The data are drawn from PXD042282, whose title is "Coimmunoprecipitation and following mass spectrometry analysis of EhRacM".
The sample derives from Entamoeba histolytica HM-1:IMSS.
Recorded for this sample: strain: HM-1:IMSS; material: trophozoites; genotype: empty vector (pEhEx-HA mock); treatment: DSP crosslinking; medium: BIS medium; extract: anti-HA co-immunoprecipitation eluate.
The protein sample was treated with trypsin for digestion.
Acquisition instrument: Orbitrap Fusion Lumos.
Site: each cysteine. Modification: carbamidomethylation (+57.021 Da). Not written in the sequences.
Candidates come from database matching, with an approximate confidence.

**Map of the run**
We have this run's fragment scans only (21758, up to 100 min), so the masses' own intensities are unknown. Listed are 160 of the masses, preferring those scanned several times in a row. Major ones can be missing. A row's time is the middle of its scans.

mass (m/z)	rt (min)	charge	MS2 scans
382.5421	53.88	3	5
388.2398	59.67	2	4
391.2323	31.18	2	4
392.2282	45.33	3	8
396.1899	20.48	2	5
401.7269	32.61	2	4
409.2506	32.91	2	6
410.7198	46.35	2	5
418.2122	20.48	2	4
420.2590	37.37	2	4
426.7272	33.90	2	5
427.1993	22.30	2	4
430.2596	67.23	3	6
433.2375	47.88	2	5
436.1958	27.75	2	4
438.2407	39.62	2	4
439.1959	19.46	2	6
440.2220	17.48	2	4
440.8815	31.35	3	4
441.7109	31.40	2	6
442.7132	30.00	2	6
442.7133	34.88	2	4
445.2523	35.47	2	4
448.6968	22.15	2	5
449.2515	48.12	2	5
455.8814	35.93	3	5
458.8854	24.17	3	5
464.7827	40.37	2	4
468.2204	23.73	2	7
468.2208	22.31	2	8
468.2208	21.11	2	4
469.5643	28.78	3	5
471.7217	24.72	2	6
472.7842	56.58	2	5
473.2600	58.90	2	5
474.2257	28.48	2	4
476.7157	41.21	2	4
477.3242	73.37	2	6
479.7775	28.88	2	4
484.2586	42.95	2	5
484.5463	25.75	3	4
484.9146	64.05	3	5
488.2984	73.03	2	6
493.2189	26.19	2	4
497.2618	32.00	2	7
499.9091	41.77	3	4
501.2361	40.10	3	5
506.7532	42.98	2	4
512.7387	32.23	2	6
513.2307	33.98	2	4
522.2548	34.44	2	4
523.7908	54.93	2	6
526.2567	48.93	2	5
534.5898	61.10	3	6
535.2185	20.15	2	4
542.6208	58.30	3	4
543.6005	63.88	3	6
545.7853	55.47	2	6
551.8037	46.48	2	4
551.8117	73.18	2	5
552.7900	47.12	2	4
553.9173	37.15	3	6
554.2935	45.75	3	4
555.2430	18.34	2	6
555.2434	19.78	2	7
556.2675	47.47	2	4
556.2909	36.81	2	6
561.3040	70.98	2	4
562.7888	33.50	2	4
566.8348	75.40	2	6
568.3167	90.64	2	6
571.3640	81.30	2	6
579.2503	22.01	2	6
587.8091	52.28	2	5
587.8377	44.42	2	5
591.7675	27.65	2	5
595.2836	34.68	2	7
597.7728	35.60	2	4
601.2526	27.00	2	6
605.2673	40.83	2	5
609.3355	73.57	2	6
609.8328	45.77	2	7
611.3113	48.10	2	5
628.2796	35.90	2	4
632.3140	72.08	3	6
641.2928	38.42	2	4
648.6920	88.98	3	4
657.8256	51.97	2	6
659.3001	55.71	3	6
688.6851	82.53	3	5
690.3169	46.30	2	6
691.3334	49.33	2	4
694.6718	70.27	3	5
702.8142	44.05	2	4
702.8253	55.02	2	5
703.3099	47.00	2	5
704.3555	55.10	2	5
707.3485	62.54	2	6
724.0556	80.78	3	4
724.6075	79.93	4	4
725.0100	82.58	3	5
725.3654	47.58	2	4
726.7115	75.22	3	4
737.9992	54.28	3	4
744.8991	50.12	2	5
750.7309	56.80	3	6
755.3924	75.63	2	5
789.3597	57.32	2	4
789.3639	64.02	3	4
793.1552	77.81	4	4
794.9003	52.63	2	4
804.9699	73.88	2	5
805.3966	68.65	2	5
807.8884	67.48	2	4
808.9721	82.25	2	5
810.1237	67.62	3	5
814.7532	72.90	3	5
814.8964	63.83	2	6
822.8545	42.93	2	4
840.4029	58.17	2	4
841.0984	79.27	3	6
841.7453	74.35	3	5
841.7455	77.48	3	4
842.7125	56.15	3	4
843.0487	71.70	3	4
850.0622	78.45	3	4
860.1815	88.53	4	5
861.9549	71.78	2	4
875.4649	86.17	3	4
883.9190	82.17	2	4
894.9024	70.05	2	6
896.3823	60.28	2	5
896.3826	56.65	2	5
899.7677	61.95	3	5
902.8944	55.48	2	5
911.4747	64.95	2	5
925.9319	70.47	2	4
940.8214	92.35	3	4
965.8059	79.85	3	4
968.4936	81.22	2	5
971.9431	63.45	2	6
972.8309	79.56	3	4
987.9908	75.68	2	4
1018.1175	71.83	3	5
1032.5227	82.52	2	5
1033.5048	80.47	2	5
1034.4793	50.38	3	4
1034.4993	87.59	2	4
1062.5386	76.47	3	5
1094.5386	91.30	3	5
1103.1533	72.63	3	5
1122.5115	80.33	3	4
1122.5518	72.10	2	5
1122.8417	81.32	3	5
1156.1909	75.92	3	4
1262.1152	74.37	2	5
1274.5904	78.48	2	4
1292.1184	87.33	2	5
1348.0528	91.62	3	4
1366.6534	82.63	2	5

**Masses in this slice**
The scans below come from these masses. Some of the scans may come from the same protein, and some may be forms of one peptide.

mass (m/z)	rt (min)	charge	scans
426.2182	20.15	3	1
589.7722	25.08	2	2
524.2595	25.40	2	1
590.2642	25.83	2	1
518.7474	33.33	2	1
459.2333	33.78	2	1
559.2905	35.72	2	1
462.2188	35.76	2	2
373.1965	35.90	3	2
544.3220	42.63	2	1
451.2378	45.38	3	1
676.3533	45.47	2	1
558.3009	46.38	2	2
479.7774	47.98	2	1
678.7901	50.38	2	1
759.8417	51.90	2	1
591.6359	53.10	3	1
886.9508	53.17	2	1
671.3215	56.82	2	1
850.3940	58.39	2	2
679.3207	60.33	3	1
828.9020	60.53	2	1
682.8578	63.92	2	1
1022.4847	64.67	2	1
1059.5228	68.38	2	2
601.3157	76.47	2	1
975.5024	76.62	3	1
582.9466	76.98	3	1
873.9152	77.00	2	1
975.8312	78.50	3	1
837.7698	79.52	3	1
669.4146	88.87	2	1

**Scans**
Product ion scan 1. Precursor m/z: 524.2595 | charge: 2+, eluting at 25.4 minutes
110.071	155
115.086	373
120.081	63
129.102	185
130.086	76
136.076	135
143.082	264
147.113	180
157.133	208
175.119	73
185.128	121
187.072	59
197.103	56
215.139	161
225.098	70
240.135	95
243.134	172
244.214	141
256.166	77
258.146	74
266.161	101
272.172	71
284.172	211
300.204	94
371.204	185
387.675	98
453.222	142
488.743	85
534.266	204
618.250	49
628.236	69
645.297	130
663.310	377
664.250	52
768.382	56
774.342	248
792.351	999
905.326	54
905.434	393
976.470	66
Potential peptides:
1. AAIEEYSHK - 99%
From: Cortexillin II, putative (EHI_103430, C4LVI7)
Identified fragments: y(6) at 792.351 | y(7) at 905.434 | y(5) at 663.310 | a(2) at 115.086 | b(2) at 143.082 | y(6)-H2O at 774.342 | y(2) at 284.172 | AI-CO internal at 157.133 | y(4) at 534.266 | y(3) at 371.204 | y(1)-H2O at 129.102 | y(1) at 147.113 | IE internal at 243.134 | IE-CO internal at 215.139 | Imm-H at 110.071 | y(7)^2 at 453.222 | Imm-Y at 136.076 | y(5)-H2O at 645.297 | AI internal at 185.128 | y(2)-H2O at 266.161 | y(6)-H2O^2 at 387.675 | y(8)^2 at 488.743 | b(3) at 256.166 | y(1)-NH3 at 130.086 | SH internal at 225.098 | y(8) at 976.470 | SH-CO internal at 197.103

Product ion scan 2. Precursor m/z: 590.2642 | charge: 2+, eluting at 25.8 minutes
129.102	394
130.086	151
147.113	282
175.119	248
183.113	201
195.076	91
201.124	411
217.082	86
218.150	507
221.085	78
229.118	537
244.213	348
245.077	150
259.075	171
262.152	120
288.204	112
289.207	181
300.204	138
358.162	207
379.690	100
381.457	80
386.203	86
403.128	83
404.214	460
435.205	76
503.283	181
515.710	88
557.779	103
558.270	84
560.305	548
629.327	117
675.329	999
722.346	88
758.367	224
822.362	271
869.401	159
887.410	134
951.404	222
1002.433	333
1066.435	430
Potential peptides:
1. IDEM(+15.99)N(+0.98)GVGEAK - 99%
From: Cortexillin II, putative (EHI_103430, C4LVI7)
Identified fragments: y(7) at 675.329 | y(6) at 560.305 | b(2) at 229.118 | y(2) at 218.150 | y(4) at 404.214 | y(10) at 1066.435 | a(2) at 201.124 | y(1)-H2O at 129.102 | y(10)-CH4SO at 1002.433 | y(1) at 147.113 | y(8) at 822.362 | y(8)-CH4SO at 758.367 | y(9) at 951.404 | b(3) at 358.162 | y(5) at 503.283 | y(1)-NH3 at 130.086 | DE internal at 245.077 | y(9)-CH4SO at 887.410 | y(4)-H2O at 386.203 | DE-CO internal at 217.082

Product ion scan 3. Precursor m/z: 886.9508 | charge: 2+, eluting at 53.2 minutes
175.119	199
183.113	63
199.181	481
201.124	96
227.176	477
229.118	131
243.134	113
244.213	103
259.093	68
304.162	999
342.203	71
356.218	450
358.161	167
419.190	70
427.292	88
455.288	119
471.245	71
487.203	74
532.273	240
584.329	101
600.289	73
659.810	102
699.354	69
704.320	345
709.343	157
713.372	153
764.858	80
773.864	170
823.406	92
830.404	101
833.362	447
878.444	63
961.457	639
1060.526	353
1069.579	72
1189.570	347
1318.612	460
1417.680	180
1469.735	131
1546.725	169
Potential peptides:
1. LLEVEEVKEGDIDER - 99%
From: Cortexillin II, putative (EHI_103430, C4LVI7)
Identified fragments: y(2) at 304.162 | y(8) at 961.457 | a(2) at 199.181 | b(2) at 227.176 | y(11) at 1318.612 | b(3) at 356.218 | y(7) at 833.362 | y(9) at 1060.526 | y(10) at 1189.570 | y(6) at 704.320 | y(4) at 532.273 | y(1) at 175.119 | y(12) at 1417.680 | y(13)^2 at 773.864 | y(13) at 1546.725 | EVE internal at 358.161 | y(12)^2 at 709.343 | b(6) at 713.372 | EV internal at 229.118 | b(13) at 1469.735 | b(4) at 455.288 | LE internal at 243.134 | y(11)^2 at 659.810 | y(14)^2 at 830.404 | b(5) at 584.329 | EV-CO internal at 201.124 | a(4) at 427.292 | y(13)-H2O^2 at 764.858 | EVEE internal at 487.203 | b(9) at 1069.579 | LEVE internal at 471.245 | LEV internal at 342.203 | y(3) at 419.190 | EE internal at 259.093 | parent-NH3^2 at 878.444

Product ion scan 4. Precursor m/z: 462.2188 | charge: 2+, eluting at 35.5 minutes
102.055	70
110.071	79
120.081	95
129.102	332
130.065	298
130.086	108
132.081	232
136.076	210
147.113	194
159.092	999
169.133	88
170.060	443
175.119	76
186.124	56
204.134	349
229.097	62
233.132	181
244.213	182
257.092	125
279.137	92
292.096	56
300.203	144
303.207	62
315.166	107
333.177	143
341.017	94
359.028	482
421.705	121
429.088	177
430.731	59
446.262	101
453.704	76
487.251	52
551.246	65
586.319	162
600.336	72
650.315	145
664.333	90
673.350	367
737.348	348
Potential peptides:
1. WSGM(+15.99)LEGK - 99%
From: Cortexillin II, putative (EHI_103430, C4LVI7)
Identified fragments: Imm-W at 159.092 | y(7)-CH4SO at 673.350 | y(2) at 204.134 | y(7) at 737.348 | y(1)-H2O at 129.102 | y(1) at 147.113 | y(6)-CH4SO at 586.319 | y(6) at 650.315 | y(3) at 333.177 | y(1)-NH3 at 130.086 | y(3)-H2O at 315.166 | y(4) at 446.262 | parent-NH3^2 at 453.704 | Imm-E at 102.055 | y(2)-H2O at 186.124 | SGM(+15.99) internal at 292.096

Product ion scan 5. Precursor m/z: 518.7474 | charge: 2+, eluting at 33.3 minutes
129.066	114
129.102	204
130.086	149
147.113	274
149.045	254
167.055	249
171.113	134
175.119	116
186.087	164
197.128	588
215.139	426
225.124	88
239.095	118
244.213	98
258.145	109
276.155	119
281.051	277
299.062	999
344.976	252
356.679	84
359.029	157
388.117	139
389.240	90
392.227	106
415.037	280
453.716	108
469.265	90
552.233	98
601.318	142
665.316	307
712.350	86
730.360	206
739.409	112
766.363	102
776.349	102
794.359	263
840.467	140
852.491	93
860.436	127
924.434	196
Potential peptides:
1. EIEEM(+15.99)IEK - 99%
From: Cortexillin II, putative (EHI_103430, C4LVI7)
Identified fragments: a(2) at 215.139 | y(5) at 665.316 | y(1) at 147.113 | y(6) at 794.359 | y(6)-CH4SO at 730.360 | y(1)-H2O at 129.102 | y(1)-NH3 at 130.086 | y(5)-CH4SO at 601.318 | y(2) at 276.155 | y(2)-H2O at 258.145 | y(6)-H2O at 776.349 | y(3) at 389.240 | b(2)-H2O at 225.124

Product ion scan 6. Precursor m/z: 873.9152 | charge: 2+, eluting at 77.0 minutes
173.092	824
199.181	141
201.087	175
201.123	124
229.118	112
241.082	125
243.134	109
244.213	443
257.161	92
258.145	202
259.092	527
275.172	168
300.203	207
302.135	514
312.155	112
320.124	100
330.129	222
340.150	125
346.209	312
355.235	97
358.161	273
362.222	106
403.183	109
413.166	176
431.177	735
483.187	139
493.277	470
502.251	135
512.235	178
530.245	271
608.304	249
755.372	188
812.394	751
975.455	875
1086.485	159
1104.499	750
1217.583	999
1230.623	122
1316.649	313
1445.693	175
Potential peptides:
1. TAEEVLEYGFDFAQK - 99%
From: Cortexillin II, putative (EHI_103430, C4LVI7)
Identified fragments: y(10) at 1217.583 | y(8) at 975.455 | b(2) at 173.092 | y(7) at 812.394 | y(9) at 1104.499 | b(4) at 431.177 | EE internal at 259.092 | b(3) at 302.135 | y(4) at 493.277 | y(11) at 1316.649 | y(3) at 346.209 | EEV internal at 358.161 | b(5) at 530.245 | y(5) at 608.304 | AEE internal at 330.129 | y(2)-NH3 at 258.145 | y(6) at 755.372 | b(5)-H2O at 512.235 | b(4)-H2O at 413.166 | AE internal at 201.087 | y(12) at 1445.693 | y(2) at 275.172 | y(9)-H2O at 1086.485 | YGFD internal at 483.187 | a(5) at 502.251 | EE-H2O internal at 241.082 | EEV-H2O internal at 340.150 | EV-CO internal at 201.123 | EV internal at 229.118 | a(4) at 403.183 | LE internal at 243.134 | GFD internal at 320.124 | y(2)-H2O at 257.161

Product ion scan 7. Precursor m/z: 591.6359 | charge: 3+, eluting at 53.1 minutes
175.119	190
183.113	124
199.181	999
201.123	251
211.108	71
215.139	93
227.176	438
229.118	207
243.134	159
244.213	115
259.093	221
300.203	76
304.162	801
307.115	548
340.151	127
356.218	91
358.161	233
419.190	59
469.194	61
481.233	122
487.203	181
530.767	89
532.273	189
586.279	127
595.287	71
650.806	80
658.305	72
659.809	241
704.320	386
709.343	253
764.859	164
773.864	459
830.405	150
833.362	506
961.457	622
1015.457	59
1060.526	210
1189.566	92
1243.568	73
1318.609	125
Same neutral mass as scan 3, in a different charge state and at about the same time. The peaks in common include scan 3's y(8), y(9), y(10), y(11), y(11)^2, y(12)^2, y(13)^2 and y(14)^2.
Potential peptides:
1. LLEVEEVKEGDIDER - 99%
From: Cortexillin II, putative (EHI_103430, C4LVI7)
Identified fragments: a(2) at 199.181 | y(2) at 304.162 | y(8) at 961.457 | y(7) at 833.362 | y(13)^2 at 773.864 | b(2) at 227.176 | y(6) at 704.320 | y(12)^2 at 709.343 | EV-CO internal at 201.123 | y(11)^2 at 659.809 | EVE internal at 358.161 | EE internal at 259.093 | y(9) at 1060.526 | EV internal at 229.118 | y(1) at 175.119 | y(4) at 532.273 | EVEE internal at 487.203 | y(13)-H2O^2 at 764.859 | LE internal at 243.134 | y(14)^2 at 830.405 | y(10)-H2O^2 at 586.279 | EVE-H2O internal at 340.151 | y(11) at 1318.609 | y(8)^2 at 481.233 | LE-CO internal at 215.139 | y(10) at 1189.566 | b(3) at 356.218 | y(9)^2 at 530.767 | y(11)-H2O^2 at 650.806 | y(10)^2 at 595.287 | EV-H2O internal at 211.108 | y(3) at 419.190

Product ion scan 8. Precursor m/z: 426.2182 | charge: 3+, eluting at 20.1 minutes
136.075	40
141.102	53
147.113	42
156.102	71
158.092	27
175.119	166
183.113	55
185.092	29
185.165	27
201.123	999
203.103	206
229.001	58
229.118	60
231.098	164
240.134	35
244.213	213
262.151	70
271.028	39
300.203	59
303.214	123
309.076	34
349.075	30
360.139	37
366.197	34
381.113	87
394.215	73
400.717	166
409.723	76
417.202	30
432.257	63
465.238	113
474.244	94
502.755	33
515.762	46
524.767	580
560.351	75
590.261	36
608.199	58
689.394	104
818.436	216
Potential peptides:
1. DITEEEKEKR - 99%
From: Cortexillin II, putative (EHI_103430, C4LVI7)
Identified fragments: a(2) at 201.123 | y(8)^2 at 524.767 | y(6) at 818.436 | TE-CO internal at 203.103 | y(1) at 175.119 | y(6)-H2O^2 at 400.717 | TE internal at 231.098 | y(2) at 303.214 | y(7)-H2O^2 at 465.238 | y(5) at 689.394 | y(7)^2 at 474.244 | y(6)^2 at 409.723 | y(4) at 560.351 | y(3) at 432.257 | b(2) at 229.118 | y(8)-H2O^2 at 515.762 | TEE internal at 360.139 | y(1)-NH3 at 158.092

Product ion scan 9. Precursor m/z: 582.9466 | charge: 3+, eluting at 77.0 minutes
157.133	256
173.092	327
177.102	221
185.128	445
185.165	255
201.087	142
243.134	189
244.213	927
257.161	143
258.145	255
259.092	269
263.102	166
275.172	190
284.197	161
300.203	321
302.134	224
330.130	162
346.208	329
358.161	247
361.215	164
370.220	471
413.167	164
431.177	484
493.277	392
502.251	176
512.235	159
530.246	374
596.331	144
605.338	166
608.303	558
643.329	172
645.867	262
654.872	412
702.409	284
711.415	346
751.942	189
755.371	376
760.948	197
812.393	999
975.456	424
The same neutral mass as scan 6, at another charge and at about the same time. The peaks in common include that scan's b(5), y(2), y(3), y(4), y(5), y(6), y(7) and y(8).
Potential peptides:
1. TAEEVLEYGFDFAQK - 99%
From: Cortexillin II, putative (EHI_103430, C4LVI7)
Identified fragments: y(7) at 812.393 | y(5) at 608.303 | b(4) at 431.177 | y(8) at 975.456 | y(4) at 493.277 | y(6) at 755.371 | b(5) at 530.246 | y(3) at 346.208 | b(2) at 173.092 | EE internal at 259.092 | y(2)-NH3 at 258.145 | EEV internal at 358.161 | b(3) at 302.134 | y(2) at 275.172 | LE internal at 243.134 | a(5) at 502.251 | b(6) at 643.329 | FD internal at 263.102 | b(4)-H2O at 413.167 | AEE internal at 330.130 | b(5)-H2O at 512.235 | y(2)-H2O at 257.161 | AE internal at 201.087

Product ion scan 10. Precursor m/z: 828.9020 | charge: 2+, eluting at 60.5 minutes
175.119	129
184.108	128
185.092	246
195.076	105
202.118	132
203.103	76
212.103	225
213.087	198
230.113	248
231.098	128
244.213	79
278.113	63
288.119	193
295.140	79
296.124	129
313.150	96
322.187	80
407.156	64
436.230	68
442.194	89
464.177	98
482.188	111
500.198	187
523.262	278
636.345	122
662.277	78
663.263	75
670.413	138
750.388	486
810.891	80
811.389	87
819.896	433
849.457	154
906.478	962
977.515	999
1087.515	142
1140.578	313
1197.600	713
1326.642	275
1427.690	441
Potential peptides:
1. QTTEGYAGVNISNFR - 99%
From: Cortexillin II, putative (EHI_103430, C4LVI7)
Identified fragments: y(9) at 977.515 | y(8) at 906.478 | y(11) at 1197.600 | y(6) at 750.388 | y(13) at 1427.690 | parent-H2O^2 at 819.896 | y(10) at 1140.578 | y(4) at 523.262 | y(12) at 1326.642 | b(2) at 230.113 | TT-H2O internal at 185.092 | b(2)-H2O at 212.103 | b(2)-NH3 at 213.087 | TEG internal at 288.119 | b(5)-NH3 at 500.198 | y(7) at 849.457 | a(2) at 202.118 | y(1) at 175.119 | TE internal at 231.098 | y(5) at 636.345 | b(3)-H2O at 313.150 | b(4)-H2O at 442.194 | y(2) at 322.187 | b(6)-H2O at 662.277 | TT internal at 203.103 | b(6)-NH3 at 663.263 | y(3) at 436.230

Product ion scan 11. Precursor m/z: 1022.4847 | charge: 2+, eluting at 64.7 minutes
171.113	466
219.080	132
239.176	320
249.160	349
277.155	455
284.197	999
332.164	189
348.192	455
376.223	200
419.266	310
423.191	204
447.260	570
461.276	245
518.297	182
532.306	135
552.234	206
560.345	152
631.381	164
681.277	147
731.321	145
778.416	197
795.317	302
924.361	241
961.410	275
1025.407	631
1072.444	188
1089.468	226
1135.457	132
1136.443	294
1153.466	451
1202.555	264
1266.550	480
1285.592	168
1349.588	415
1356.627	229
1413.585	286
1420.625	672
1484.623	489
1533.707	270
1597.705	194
Potential peptides:
1. VAIYLAM(+15.99)LQTENEEM(+15.99)EK - 99%
From: Cortexillin II, putative (EHI_103430, C4LVI7)
Identified fragments: b(3) at 284.197 | y(12)-CH4SO at 1420.625 | y(8) at 1025.407 | b(4) at 447.260 | y(12) at 1484.623 | y(10) at 1266.550 | b(2) at 171.113 | IY internal at 277.155 | AIY internal at 348.192 | y(9) at 1153.466 | y(11)-CH4SO at 1349.588 | IY-CO internal at 249.160 | a(4) at 419.266 | y(6) at 795.317 | y(9)-NH3 at 1136.443 | y(11) at 1413.585 | y(8)-CH4SO at 961.410 | y(13)-CH4SO at 1533.707 | y(10)-CH4SO at 1202.555 | AIYL internal at 461.276 | y(7) at 924.361 | y(9)-CH4SO at 1089.468 | y(4) at 552.234 | y(3) at 423.191 | b(7) at 778.416 | y(13) at 1597.705 | LAM(+15.99) internal at 332.164 | b(6) at 631.381 | b(5) at 560.345 | y(5) at 681.277 | y(6)-CH4SO at 731.321 | AM(+15.99) internal at 219.080 | y(9)-H2O at 1135.457

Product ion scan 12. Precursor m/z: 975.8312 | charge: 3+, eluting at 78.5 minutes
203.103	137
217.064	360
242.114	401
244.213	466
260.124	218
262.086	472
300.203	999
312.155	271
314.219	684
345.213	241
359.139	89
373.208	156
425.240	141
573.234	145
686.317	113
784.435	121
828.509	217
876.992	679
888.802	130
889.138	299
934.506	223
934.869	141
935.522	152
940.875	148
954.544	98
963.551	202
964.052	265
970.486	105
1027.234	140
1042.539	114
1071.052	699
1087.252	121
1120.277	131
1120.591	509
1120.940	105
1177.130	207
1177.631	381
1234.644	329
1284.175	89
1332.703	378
Potential peptides:
1. M(+15.99)NPVDLVGSEN(+0.98)GKPLREEDALLAWVR - 90%
From: Cortexillin II, putative (EHI_103430, C4LVI7)
Identified fragments: y(19)^2 at 1071.052 | y(15)^2 at 876.992 | y(20)^2 at 1120.591 | b(2) at 262.086 | y(21)^2 M+1 at 1177.631 | y(24)^2 at 1332.703 | y(22)^2 at 1234.644 | y(24)^3 M+1 at 889.138 | PVD internal at 312.155 | y(16)^2 at 934.506 | y(7) at 828.509 | y(21)^2 at 1177.130 | b(5) at 573.234 | PVDL internal at 425.240 | y(24)^3 at 888.802 | y(13)^2 at 784.435 | y(18)^2 at 1042.539 | b(6) at 686.317 | b(3) at 359.139 | y(23)^2 at 1284.175

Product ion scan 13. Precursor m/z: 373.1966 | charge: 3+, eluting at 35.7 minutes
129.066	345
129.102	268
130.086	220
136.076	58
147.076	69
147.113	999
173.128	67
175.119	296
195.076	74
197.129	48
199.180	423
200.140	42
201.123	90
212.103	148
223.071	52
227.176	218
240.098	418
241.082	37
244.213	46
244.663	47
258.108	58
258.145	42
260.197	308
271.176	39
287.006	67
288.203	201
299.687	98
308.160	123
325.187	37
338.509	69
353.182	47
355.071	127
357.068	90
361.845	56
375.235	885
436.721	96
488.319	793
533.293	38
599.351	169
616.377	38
Potential peptides:
1. NLEDIEKEK - 60%
2. none of these - 40%
From: Cortexillin II, putative (EHI_103430, C4LVI7), if the peptide is right
Identified fragments: y(1) at 147.113 | y(1)-H2O at 129.102 | y(1)-NH3 at 130.086 | y(7)-H2O^2 at 436.721 | y(2)-H2O at 258.145 | a(2) at 200.140 | y(4) at 533.293

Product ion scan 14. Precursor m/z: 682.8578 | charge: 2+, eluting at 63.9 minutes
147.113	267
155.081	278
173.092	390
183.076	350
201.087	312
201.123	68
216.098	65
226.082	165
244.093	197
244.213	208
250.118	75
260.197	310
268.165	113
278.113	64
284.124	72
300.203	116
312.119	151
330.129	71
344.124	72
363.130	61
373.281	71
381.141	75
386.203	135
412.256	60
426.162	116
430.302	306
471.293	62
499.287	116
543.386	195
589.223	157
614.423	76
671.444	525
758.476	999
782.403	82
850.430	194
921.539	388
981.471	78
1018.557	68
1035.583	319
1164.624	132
Potential peptides:
1. EAENYSGALGILK - 99%
From: Cortexillin II, putative (EHI_103430, C4LVI7)
Identified fragments: y(8) at 758.476 | y(7) at 671.444 | a(2) at 173.092 | y(9) at 921.539 | b(2)-H2O at 183.076 | y(10) at 1035.583 | b(2) at 201.087 | y(2) at 260.197 | y(4) at 430.302 | y(1) at 147.113 | EN internal at 244.093 | y(5) at 543.386 | EN-H2O internal at 226.082 | b(5)-H2O at 589.223 | b(3)-H2O at 312.119 | y(11) at 1164.624 | b(4)-H2O at 426.162 | y(6) at 614.423 | NY-CO internal at 250.118 | y(3) at 373.281 | b(3) at 330.129 | y(10)-NH3 at 1018.557 | SGA internal at 216.098 | NY internal at 278.113

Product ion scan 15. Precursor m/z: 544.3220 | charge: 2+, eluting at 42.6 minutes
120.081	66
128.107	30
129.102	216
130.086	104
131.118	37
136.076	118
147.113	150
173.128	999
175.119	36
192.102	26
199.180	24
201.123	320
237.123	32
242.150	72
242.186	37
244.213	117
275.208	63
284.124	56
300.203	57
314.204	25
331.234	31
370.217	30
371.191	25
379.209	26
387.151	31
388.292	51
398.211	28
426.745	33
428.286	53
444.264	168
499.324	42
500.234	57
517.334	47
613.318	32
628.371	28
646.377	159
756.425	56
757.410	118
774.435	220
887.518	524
Potential peptides:
1. SILQEELKK - 99%
From: Cortexillin II, putative (EHI_103430, C4LVI7)
Identified fragments: a(2) at 173.128 | y(7) at 887.518 | b(2) at 201.123 | y(6) at 774.435 | y(1)-H2O at 129.102 | y(7)^2 at 444.264 | y(5) at 646.377 | y(1) at 147.113 | y(6)-NH3 at 757.410 | y(1)-NH3 at 130.086 | LQ internal at 242.150 | y(2) at 275.208 | LQEE internal at 500.234 | y(6)-H2O at 756.425 | y(3) at 388.292 | y(4) at 517.334 | y(4)-H2O at 499.324 | LK internal at 242.186 | QEE internal at 387.151 | y(5)-H2O at 628.371 | y(6)-NH3^2 at 379.209 | b(3) at 314.204 | LQE internal at 371.191

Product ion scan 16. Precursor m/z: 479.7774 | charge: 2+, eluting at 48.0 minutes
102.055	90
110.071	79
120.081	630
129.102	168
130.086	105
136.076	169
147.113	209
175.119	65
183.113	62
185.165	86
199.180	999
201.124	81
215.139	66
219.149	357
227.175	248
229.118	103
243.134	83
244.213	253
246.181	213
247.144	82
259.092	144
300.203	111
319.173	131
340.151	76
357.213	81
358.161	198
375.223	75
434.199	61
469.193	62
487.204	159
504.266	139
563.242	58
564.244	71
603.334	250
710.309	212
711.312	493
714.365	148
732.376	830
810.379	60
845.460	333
Relative to scan 7, this peptide measures about 814.35 Da lighter. Recurring here: that scan's b(2). Moved by the same mass: scan 7's y(8) to 147.113 (y(1) here), y(9) to 246.181 (y(2) here), y(10) to 375.223 (y(3) here), y(11) to 504.266 (y(4) here).
Potential peptides:
1. LLEVEEVK - 99%
From: Cortexillin II, putative (EHI_103430, C4LVI7)
Identified fragments: a(2) at 199.180 | y(6) at 732.376 | y(7) at 845.460 | y(5) at 603.334 | b(2) at 227.175 | y(2) at 246.181 | y(1) at 147.113 | EVE internal at 358.161 | y(1)-H2O at 129.102 | EVEE internal at 487.204 | y(6)-H2O at 714.365 | EE internal at 259.092 | y(4) at 504.266 | y(1)-NH3 at 130.086 | EV internal at 229.118 | Imm-E at 102.055 | LE internal at 243.134 | EV-CO internal at 201.124 | y(3)-H2O at 357.213 | EVE-H2O internal at 340.151 | y(3) at 375.223 | LE-CO internal at 215.139
Probable second peptide in the scan: FVFEDGSR [z=2] - y(1) at 175.119 | b(2) at 247.144 | y(3) at 319.173 | y(4) at 434.199 | y(5) at 563.242 | y(6) at 710.309

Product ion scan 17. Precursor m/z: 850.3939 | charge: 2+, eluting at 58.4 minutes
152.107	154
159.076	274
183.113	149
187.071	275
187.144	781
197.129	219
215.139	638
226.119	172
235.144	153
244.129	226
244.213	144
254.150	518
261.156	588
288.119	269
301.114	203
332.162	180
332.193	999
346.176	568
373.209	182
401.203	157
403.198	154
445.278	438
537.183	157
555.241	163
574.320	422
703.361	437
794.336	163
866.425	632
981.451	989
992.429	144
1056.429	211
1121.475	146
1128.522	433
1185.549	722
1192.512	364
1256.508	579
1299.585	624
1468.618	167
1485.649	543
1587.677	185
Potential peptides:
1. LTGENGFDYEEIANK - 99%
From: Cortexillin II, putative (EHI_103430, C4LVI7)
Identified fragments: y(3) at 332.193 | y(8) at 981.451 | a(2) at 187.144 | y(10) at 1185.549 | b(2) at 215.139 | y(7) at 866.425 | y(11) at 1299.585 | y(2) at 261.156 | y(13) at 1485.649 | b(3)-H2O at 254.150 | y(4) at 445.278 | y(6) at 703.361 | y(9) at 1128.522 | y(5) at 574.320 | GE internal at 187.071 | TG internal at 159.076 | TGE internal at 288.119 | y(2)-NH3 at 244.129 | b(2)-H2O at 197.129 | GEN internal at 301.114 | a(4) at 373.209 | y(13)-NH3 at 1468.618 | b(6)-NH3 at 555.241 | b(4) at 401.203 | DYEE internal at 537.183

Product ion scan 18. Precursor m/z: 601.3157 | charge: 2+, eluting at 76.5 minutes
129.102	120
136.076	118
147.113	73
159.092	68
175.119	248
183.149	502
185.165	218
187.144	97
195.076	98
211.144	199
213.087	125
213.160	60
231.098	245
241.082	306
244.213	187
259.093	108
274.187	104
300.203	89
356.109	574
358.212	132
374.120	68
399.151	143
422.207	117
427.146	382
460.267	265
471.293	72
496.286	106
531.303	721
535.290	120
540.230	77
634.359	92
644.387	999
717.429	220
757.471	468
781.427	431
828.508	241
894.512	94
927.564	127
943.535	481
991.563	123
Potential peptides:
1. EEDALLAWVR - 99%
From: Cortexillin II, putative (EHI_103430, C4LVI7)
Identified fragments: y(5) at 644.387 | y(4) at 531.303 | b(3)-H2O at 356.109 | y(8) at 943.535 | y(6) at 757.471 | b(4)-H2O at 427.146 | b(2)-H2O at 241.082 | y(3) at 460.267 | y(1) at 175.119 | a(2) at 231.098 | y(7) at 828.508 | b(2) at 259.093 | y(2) at 274.187 | b(5)-H2O at 540.230 | Imm-W at 159.092 | b(3) at 374.120

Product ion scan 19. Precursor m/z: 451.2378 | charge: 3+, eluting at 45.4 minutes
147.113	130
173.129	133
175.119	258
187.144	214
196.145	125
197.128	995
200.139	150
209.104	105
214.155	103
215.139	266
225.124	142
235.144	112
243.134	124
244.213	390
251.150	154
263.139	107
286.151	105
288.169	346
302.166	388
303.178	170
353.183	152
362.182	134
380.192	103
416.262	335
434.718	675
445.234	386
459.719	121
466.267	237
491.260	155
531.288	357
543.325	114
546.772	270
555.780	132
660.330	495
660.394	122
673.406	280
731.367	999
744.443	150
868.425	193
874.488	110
Potential peptides:
1. QLELHAEDLQR - 99%
From: Cortexillin II, putative (EHI_103430, C4LVI7)
Identified fragments: y(6) at 731.367 | y(7)^2 at 434.718 | y(5) at 660.330 | b(5)-H2O^2 at 302.166 | parent-H2O^3 at 445.234 | y(4) at 531.288 | y(3) at 416.262 | y(9)-H2O^2 at 546.772 | LE-CO internal at 215.139 | y(1) at 175.119 | b(4)-H2O at 466.267 | y(7) at 868.425 | y(2) at 303.178 | y(8)^2 at 491.260 | LH internal at 251.150 | b(3)-H2O at 353.183 | b(2)-NH3 at 225.124 | ELH-H2O internal at 362.182 | y(9)^2 at 555.780 | LE internal at 243.134 | b(8)-H2O^2 at 459.719 | y(2)-NH3 at 286.151 | HA internal at 209.104 | a(2) at 214.155 | ELH internal at 380.192

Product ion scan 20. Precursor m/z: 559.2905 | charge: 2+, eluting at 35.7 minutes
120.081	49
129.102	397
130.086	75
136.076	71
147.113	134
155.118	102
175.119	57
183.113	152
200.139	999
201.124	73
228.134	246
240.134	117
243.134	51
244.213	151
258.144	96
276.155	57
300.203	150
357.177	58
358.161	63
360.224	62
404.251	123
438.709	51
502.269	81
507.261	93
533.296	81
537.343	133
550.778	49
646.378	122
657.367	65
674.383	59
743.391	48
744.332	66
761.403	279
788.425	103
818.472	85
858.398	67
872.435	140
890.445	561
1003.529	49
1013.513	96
Potential peptides:
1. NLEDIEKEK - 99%
From: Cortexillin II, putative (EHI_103430, C4LVI7)
Identified fragments: a(2) at 200.139 | y(7) at 890.445 | y(1)-H2O at 129.102 | y(6) at 761.403 | b(2) at 228.134 | y(7)-H2O at 872.435 | y(1) at 147.113 | y(3) at 404.251 | y(5) at 646.378 | y(2)-H2O at 258.144 | y(8)^2 at 502.269 | y(4) at 533.296 | y(1)-NH3 at 130.086 | LED internal at 358.161 | b(3) at 357.177 | y(2) at 276.155 | LE internal at 243.134 | parent-NH3^2 at 550.778 | y(8) at 1003.529 | y(6)-H2O at 743.391

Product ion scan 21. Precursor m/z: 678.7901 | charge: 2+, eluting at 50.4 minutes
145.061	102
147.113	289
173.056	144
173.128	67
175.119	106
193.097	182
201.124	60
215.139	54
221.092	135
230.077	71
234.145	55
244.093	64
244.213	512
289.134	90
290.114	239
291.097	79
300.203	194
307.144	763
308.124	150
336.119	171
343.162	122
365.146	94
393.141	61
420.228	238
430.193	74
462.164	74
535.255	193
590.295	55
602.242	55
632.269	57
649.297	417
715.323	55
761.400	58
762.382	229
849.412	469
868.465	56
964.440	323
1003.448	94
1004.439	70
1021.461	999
Potential peptides:
1. N(+0.98)GYGDSINDICK - 98%
From: Cortexillin II, putative (EHI_103430, C4LVI7)
Identified fragments: y(9) at 1021.461 | y(2) at 307.144 | y(7) at 849.412 | y(5) at 649.297 | y(8) at 964.440 | y(1) at 147.113 | y(2)-NH3 at 290.114 | y(3) at 420.228 | y(6) at 762.382 | y(4) at 535.255 | GY-CO internal at 193.097 | b(3) at 336.119 | a(3) at 308.124 | b(2) at 173.056 | GY internal at 221.092 | IND internal at 343.162 | a(2) at 145.061 | a(4) at 365.146 | y(9)-H2O at 1003.448 | y(2)-H2O at 289.134 | DSIN internal at 430.193 | ND internal at 230.077 | y(9)-NH3 at 1004.439 | SI-CO internal at 173.128 | b(4) at 393.141 | SI internal at 201.124 | y(5)-NH3 at 632.269

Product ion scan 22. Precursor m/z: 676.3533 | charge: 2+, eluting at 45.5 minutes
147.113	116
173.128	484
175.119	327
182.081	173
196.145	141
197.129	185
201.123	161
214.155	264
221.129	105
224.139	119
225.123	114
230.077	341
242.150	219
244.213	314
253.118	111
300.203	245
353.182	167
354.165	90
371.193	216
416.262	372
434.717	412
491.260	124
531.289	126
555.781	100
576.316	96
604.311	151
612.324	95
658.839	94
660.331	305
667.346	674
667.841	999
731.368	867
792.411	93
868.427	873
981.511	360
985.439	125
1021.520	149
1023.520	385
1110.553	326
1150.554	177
The same neutral mass as scan 19, at another charge and at about the same time. The peaks in common include scan 19's y(3), y(4), y(5), y(6), y(7), y(7)^2, y(8)^2 and y(9)^2.
Potential peptides:
1. QLELHAEDLQR - 99%
From: Cortexillin II, putative (EHI_103430, C4LVI7)
Identified fragments: parent-NH3^2 at 667.841 | y(7) at 868.427 | y(6) at 731.368 | parent-H2O^2 at 667.346 | y(7)^2 at 434.717 | y(3) at 416.262 | y(8) at 981.511 | y(1) at 175.119 | y(9) at 1110.553 | y(5) at 660.331 | a(2) at 214.155 | b(2) at 242.150 | b(3) at 371.193 | b(3)-H2O at 353.182 | b(5)-NH3 at 604.311 | y(4) at 531.289 | y(8)^2 at 491.260 | b(2)-H2O at 224.139 | b(2)-NH3 at 225.123 | y(9)^2 at 555.781 | y(10)^2 at 612.324 | b(3)-NH3 at 354.165

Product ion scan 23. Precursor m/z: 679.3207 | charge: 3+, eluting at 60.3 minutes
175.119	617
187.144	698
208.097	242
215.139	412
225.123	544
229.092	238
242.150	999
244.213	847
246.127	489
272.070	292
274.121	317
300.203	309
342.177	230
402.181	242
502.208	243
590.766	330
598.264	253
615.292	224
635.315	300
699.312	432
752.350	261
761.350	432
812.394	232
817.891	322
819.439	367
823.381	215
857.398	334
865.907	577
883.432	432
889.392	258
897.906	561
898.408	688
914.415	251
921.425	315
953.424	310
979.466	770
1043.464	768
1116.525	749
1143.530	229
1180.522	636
Potential peptides:
1. IQCINNLHCALTFM(+15.99)ER - 99%
From: Cortexillin II, putative (EHI_103430, C4LVI7)
Identified fragments: b(2) at 242.150 | y(8)-CH4SO at 979.466 | y(8) at 1043.464 | y(9)-CH4SO at 1116.525 | LT-CO internal at 187.144 | y(14)^2 M+1 at 898.408 | y(9) at 1180.522 | y(1) at 175.119 | y(14)-CH4SO^2 at 865.907 | y(14)^2 at 897.906 | b(2)-NH3 at 225.123 | CI-CO internal at 246.127 | y(5) at 699.312 | y(12)^2 at 761.350 | y(7) at 883.432 | LT internal at 215.139 | y(7)-CH4SO at 819.439 | y(9)^2 at 590.766 | y(13)^2 at 817.891 | CI internal at 274.121 | y(15)-NH3^2 at 953.424 | y(5)-CH4SO at 635.315 | y(12)-H2O^2 at 752.350 | y(14)-NH3^2 at 889.392 | y(4) at 598.264 | CINN internal at 502.208 | b(3) at 402.181 | NN internal at 229.092 | y(6) at 812.394 | INN internal at 342.177

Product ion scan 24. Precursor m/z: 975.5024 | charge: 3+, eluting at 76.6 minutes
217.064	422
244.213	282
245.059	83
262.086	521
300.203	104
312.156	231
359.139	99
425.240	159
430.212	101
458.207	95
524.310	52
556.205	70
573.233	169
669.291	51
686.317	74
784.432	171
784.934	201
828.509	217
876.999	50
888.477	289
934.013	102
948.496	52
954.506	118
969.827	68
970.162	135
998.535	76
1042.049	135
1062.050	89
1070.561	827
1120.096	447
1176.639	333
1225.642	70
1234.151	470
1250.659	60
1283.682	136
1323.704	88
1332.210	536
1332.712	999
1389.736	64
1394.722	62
Compared with scan 12, the neutral mass is about 0.99 Da lighter. The peaks in common include scan 12's b(2), b(3), b(5), b(6), y(7), y(13)^2 and y(15)^2. Shifted by that mass, divided by the ion's charge: that scan's y(16)^2 to 934.013, y(18)^2 to 1042.049, y(19)^2 to 1070.561, y(20)^2 to 1120.096, y(21)^2 to 1176.639.
Potential peptides:
1. M(+15.99)NPVDLVGSENGKPLREEDALLAWVR - 90%
From: Cortexillin II, putative (EHI_103430, C4LVI7)
Identified fragments: y(24)^2 M+1 at 1332.712 | y(19)^2 at 1070.561 | y(24)^2 at 1332.210 | b(2) at 262.086 | y(22)^2 at 1234.151 | y(20)^2 at 1120.096 | y(21)^2 at 1176.639 | y(24)^3 at 888.477 | PVD internal at 312.156 | y(7) at 828.509 | y(13)^2 M+1 at 784.934 | y(13)^2 at 784.432 | b(5) at 573.233 | PVDL internal at 425.240 | y(23)^2 at 1283.682 | parent-NH3^3 M+1 at 970.162 | y(18)^2 at 1042.049 | y(16)^2 at 934.013 | a(4) at 430.212 | b(3) at 359.139 | b(4) at 458.207 | y(19)-NH3^2 at 1062.050 | y(24)-NH3^2 at 1323.704 | b(2)-NH3 at 245.059 | y(17)^2 at 998.535 | b(6) at 686.317 | b(5)-NH3 at 556.205 | y(22)-NH3^2 at 1225.642 | parent-NH3^3 at 969.827 | PVDLV internal at 524.310 | b(6)-NH3 at 669.291 | y(15)^2 at 876.999

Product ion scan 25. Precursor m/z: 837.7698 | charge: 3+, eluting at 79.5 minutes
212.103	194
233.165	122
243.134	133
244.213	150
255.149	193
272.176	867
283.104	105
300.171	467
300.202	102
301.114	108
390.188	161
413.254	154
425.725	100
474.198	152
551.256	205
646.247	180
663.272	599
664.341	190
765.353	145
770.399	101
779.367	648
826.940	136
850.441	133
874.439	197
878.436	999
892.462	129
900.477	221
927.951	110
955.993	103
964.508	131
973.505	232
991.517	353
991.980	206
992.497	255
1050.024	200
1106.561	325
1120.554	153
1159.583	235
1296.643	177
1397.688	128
Potential peptides:
1. WIIVQQQAFTHWVNETVQQR - 90%
From: Cortexillin II, putative (EHI_103430, C4LVI7)
Identified fragments: a(2) at 272.176 | b(2) at 300.171 | y(18)^2 at 1106.561 | y(9) at 1159.583 | y(8) at 973.505 | y(16)-NH3^2 at 991.980 | y(17)^2 at 1050.024 | y(7) at 874.439 | y(10) at 1296.643 | b(3) at 413.254 | y(11) at 1397.688 | y(15)-NH3^2 at 927.951

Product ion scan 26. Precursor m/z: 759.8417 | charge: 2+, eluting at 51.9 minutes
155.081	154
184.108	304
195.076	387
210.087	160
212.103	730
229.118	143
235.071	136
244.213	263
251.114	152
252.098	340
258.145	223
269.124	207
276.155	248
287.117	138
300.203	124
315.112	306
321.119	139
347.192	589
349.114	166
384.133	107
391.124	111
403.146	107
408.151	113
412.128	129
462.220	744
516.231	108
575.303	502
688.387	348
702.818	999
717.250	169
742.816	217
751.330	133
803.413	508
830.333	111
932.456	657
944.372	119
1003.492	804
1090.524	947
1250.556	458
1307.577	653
Potential peptides:
1. NPGCSAEDIIDAEK - 99%
From: Cortexillin II, putative (EHI_103430, C4LVI7)
Identified fragments: y(13)^2 at 702.818 | y(10) at 1090.524 | y(9) at 1003.492 | y(4) at 462.220 | b(2) at 212.103 | y(8) at 932.456 | y(12) at 1307.577 | y(3) at 347.192 | y(7) at 803.413 | y(5) at 575.303 | y(11) at 1250.556 | b(2)-NH3 at 195.076 | y(6) at 688.387 | b(3)-NH3 at 252.098 | PGC internal at 315.112 | a(2) at 184.108 | y(2) at 276.155 | y(2)-H2O at 258.145 | b(3) at 269.124 | PG internal at 155.081 | b(3)-H2O at 251.114 | DI internal at 229.118 | parent-NH3^2 at 751.330 | b(4)-NH3 at 412.128 | b(9) at 944.372 | SAED internal at 403.146

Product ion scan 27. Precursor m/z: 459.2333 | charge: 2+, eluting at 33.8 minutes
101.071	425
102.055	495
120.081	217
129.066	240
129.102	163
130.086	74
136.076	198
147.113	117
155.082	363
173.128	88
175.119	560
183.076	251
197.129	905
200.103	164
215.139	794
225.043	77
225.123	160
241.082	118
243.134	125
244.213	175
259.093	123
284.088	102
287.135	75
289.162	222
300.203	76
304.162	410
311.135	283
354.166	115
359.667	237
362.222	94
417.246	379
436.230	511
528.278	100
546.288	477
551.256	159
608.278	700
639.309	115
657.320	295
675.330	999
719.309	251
Potential peptides:
1. EIEEIER - 99%
From: Cortexillin II, putative (EHI_103430, C4LVI7)
Identified fragments: y(5) at 675.330 | a(2) at 215.139 | y(1) at 175.119 | a(1) at 102.055 | y(4) at 546.288 | y(2) at 304.162 | y(3) at 417.246 | y(5)-H2O at 657.320 | b(2)-H2O at 225.123 | b(2) at 243.134 | EE internal at 259.093 | EE-H2O internal at 241.082 | b(3)-H2O at 354.166 | y(4)-H2O at 528.278 | y(2)-NH3 at 287.135

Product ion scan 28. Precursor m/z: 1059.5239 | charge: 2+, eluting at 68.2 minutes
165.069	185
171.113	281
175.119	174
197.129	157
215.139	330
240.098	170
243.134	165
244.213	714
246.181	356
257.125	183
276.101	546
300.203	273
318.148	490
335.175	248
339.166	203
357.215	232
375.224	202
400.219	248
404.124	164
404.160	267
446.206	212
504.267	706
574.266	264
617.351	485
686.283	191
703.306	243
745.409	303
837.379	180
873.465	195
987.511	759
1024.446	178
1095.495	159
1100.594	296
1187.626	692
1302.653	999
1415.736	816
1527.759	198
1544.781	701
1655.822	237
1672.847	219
Potential peptides:
1. GLM(+15.99)QQELDSLNQQIEEVK - 99%
From: Cortexillin II, putative (EHI_103430, C4LVI7)
Identified fragments: y(11) at 1302.653 | y(12) at 1415.736 | y(8) at 987.511 | y(4) at 504.267 | y(13) at 1544.781 | y(10) at 1187.626 | M(+15.99)Q internal at 276.101 | b(3) at 318.148 | y(5) at 617.351 | y(2) at 246.181 | EL-CO internal at 215.139 | y(6) at 745.409 | y(9) at 1100.594 | b(2) at 171.113 | M(+15.99)QQ internal at 404.160 | b(5) at 574.266 | b(6) at 703.306 | y(14)-NH3 at 1655.822 | y(3)-H2O at 357.215 | y(14) at 1672.847 | b(4) at 446.206 | y(3) at 375.224 | y(13)-NH3 at 1527.759 | y(7) at 873.465 | b(6)-NH3 at 686.283 | QQ internal at 257.125 | EL internal at 243.134

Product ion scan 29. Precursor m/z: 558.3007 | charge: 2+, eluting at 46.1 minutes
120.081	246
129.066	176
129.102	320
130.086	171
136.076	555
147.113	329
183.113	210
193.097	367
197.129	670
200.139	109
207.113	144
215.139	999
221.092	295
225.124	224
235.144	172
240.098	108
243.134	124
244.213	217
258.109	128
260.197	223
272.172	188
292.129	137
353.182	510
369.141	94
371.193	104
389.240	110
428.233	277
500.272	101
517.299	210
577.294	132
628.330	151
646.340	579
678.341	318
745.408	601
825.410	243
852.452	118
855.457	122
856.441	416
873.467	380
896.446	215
Potential peptides:
1. EIQVEQELK - 99%
From: Cortexillin II, putative (EHI_103430, C4LVI7)
Identified fragments: a(2) at 215.139 | y(6) at 745.408 | y(5) at 646.340 | b(3)-H2O at 353.182 | y(7)-NH3 at 856.441 | y(7) at 873.467 | y(1) at 147.113 | y(1)-H2O at 129.102 | y(7)-H2O^2 at 428.233 | b(2)-H2O at 225.124 | y(2) at 260.197 | y(4) at 517.299 | y(1)-NH3 at 130.086 | y(5)-H2O at 628.330 | EQ internal at 258.109 | b(2) at 243.134 | y(7)-H2O at 855.457 | y(3) at 389.240 | EQ-H2O internal at 240.098 | b(3) at 371.193 | y(4)-NH3 at 500.272
Probable second peptide in the scan: GYAFTTTAER [z=2] - b(2) at 221.092 | b(3) at 292.129 | y(5) at 577.294 | y(6) at 678.341 | y(7) at 825.410 | y(8) at 896.446

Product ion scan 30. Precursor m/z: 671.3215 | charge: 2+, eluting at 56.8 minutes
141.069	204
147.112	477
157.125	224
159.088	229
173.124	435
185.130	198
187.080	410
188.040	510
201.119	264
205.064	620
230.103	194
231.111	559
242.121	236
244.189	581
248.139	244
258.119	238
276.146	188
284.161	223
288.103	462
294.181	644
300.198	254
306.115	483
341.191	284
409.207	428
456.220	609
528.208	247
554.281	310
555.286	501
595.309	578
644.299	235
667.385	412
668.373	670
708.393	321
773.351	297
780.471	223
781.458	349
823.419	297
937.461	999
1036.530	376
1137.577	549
Potential peptides:
1. GM(+15.99)TVNDISVDFK - 99%
From: Cortexillin II, putative (EHI_103430, C4LVI7)
Identified fragments: y(8) at 937.461 | y(2) at 294.181 | b(2) at 205.064 | y(5) at 595.309 | y(10) at 1137.577 | b(3) at 306.115 | y(1) at 147.112 | b(3)-H2O at 288.103 | y(3) at 409.207 | y(9) at 1036.530 | y(6) at 708.393 | y(7) at 823.419

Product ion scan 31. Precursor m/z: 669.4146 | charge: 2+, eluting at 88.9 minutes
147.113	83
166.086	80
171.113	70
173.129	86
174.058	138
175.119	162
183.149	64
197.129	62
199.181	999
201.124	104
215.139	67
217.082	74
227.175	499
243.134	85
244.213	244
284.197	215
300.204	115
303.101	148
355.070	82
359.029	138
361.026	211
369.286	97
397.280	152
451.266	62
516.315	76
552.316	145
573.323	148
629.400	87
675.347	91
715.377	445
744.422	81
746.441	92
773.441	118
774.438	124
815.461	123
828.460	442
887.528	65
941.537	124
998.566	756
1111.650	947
Potential peptides:
1. LILGLLYTLYR - 99%
From: Cortexillin II, putative (EHI_103430, C4LVI7)
Identified fragments: a(2) at 199.181 | y(9) at 1111.650 | y(8) at 998.566 | b(2) at 227.175 | y(5) at 715.377 | y(6) at 828.460 | ILG internal at 284.197 | y(1) at 175.119 | b(4) at 397.280 | y(4) at 552.316 | y(7) at 941.537 | a(4) at 369.286 | LG internal at 171.113 | TL internal at 215.139 | y(3) at 451.266 | TL-H2O internal at 197.129

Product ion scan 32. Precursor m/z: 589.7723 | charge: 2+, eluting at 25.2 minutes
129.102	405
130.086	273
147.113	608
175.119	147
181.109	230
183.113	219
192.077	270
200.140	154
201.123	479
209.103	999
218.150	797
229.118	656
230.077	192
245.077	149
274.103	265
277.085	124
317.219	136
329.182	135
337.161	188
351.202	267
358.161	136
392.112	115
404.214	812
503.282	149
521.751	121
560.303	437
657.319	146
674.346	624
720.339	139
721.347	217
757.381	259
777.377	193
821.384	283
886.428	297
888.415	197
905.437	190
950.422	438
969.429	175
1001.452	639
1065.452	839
Relative to scan 2, the neutral mass is about 0.98 Da lighter. Recurring here: scan 2's b(2), b(3), y(1), y(2), y(4), y(5) and y(6). Moved by the same mass: that scan's y(7) to 674.346, y(8) to 821.384, y(9) to 950.422, y(10) to 1065.452.
Potential peptides:
1. IDEM(+15.99)NGVGEAK - 99%
From: Cortexillin II, putative (EHI_103430, C4LVI7)
Identified fragments: y(10) at 1065.452 | y(4) at 404.214 | y(2) at 218.150 | b(2) at 229.118 | y(10)-CH4SO at 1001.452 | y(7) at 674.346 | y(1) at 147.113 | a(2) at 201.123 | y(9) at 950.422 | y(6) at 560.303 | y(1)-H2O at 129.102 | y(9)-CH4SO at 886.428 | y(8) at 821.384 | y(1)-NH3 at 130.086 | y(8)-CH4SO at 757.381 | y(2)-H2O at 200.140 | DE internal at 245.077 | y(5) at 503.282 | y(7)-NH3 at 657.319 | b(3) at 358.161 | y(3)-H2O at 329.182 | EM(+15.99) internal at 277.085 | DEM(+15.99) internal at 392.112

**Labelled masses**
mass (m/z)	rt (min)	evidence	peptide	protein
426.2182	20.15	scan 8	DITEEEKEKR	Cortexillin II, putative (C4LVI7)
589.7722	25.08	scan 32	IDEM(+15.99)NGVGEAK	Cortexillin II, putative (C4LVI7)
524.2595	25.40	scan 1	AAIEEYSHK	Cortexillin II, putative (C4LVI7)
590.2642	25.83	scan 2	IDEM(+15.99)N(+0.98)GVGEAK	Cortexillin II, putative (C4LVI7)
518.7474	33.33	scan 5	EIEEM(+15.99)IEK	Cortexillin II, putative (C4LVI7)
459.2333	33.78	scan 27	EIEEIER	Cortexillin II, putative (C4LVI7)
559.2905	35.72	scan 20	NLEDIEKEK	Cortexillin II, putative (C4LVI7)
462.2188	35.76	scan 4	WSGM(+15.99)LEGK	Cortexillin II, putative (C4LVI7)
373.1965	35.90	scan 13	NLEDIEKEK (uncertain)	Cortexillin II, putative (C4LVI7), if the peptide is right
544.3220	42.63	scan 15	SILQEELKK	Cortexillin II, putative (C4LVI7)
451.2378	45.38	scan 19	QLELHAEDLQR	Cortexillin II, putative (C4LVI7)
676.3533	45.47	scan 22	QLELHAEDLQR	Cortexillin II, putative (C4LVI7)
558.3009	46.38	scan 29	EIQVEQELK	Cortexillin II, putative (C4LVI7)
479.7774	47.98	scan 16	LLEVEEVK	Cortexillin II, putative (C4LVI7)
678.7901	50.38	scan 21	N(+0.98)GYGDSINDICK	Cortexillin II, putative (C4LVI7)
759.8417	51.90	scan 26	NPGCSAEDIIDAEK	Cortexillin II, putative (C4LVI7)
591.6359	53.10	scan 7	LLEVEEVKEGDIDER	Cortexillin II, putative (C4LVI7)
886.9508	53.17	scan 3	LLEVEEVKEGDIDER	Cortexillin II, putative (C4LVI7)
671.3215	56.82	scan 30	GM(+15.99)TVNDISVDFK	Cortexillin II, putative (C4LVI7)
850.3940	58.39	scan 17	LTGENGFDYEEIANK	Cortexillin II, putative (C4LVI7)
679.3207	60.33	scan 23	IQCINNLHCALTFM(+15.99)ER	Cortexillin II, putative (C4LVI7)
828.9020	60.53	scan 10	QTTEGYAGVNISNFR	Cortexillin II, putative (C4LVI7)
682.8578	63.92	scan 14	EAENYSGALGILK	Cortexillin II, putative (C4LVI7)
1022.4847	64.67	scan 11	VAIYLAM(+15.99)LQTENEEM(+15.99)EK	Cortexillin II, putative (C4LVI7)
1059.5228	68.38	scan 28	GLM(+15.99)QQELDSLNQQIEEVK	Cortexillin II, putative (C4LVI7)
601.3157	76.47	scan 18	EEDALLAWVR	Cortexillin II, putative (C4LVI7)
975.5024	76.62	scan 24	M(+15.99)NPVDLVGSENGKPLREEDALLAWVR	Cortexillin II, putative (C4LVI7)
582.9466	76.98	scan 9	TAEEVLEYGFDFAQK	Cortexillin II, putative (C4LVI7)
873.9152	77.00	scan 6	TAEEVLEYGFDFAQK	Cortexillin II, putative (C4LVI7)
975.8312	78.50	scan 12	M(+15.99)NPVDLVGSEN(+0.98)GKPLREEDALLAWVR	Cortexillin II, putative (C4LVI7)
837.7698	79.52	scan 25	WIIVQQQAFTHWVNETVQQR	Cortexillin II, putative (C4LVI7)
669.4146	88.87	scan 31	LILGLLYTLYR	Cortexillin II, putative (C4LVI7)

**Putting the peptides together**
- Scans 1, 2, 3, 4, 5, 6, 7, 8, 9, 10, 11, 12, 14, 15, 16, 17, 18, 19, 20, 21, 22, 23, 24, 25, 26, 27, 28, 29, 30, 31 and 32: 26 peptides of Cortexillin II, putative (EHI_103430, C4LVI7). These scans cover residues 13-22, 29-60, 89-104, 110-123, 128-138, 142-182, 201-230, 237-251, 304-311, 313-330, 339-345, 352-360, 390-398, 409-417, 460-493, 495-513, 539-555 and 561-571 of its 584 residues. Scan 13 may belong here too.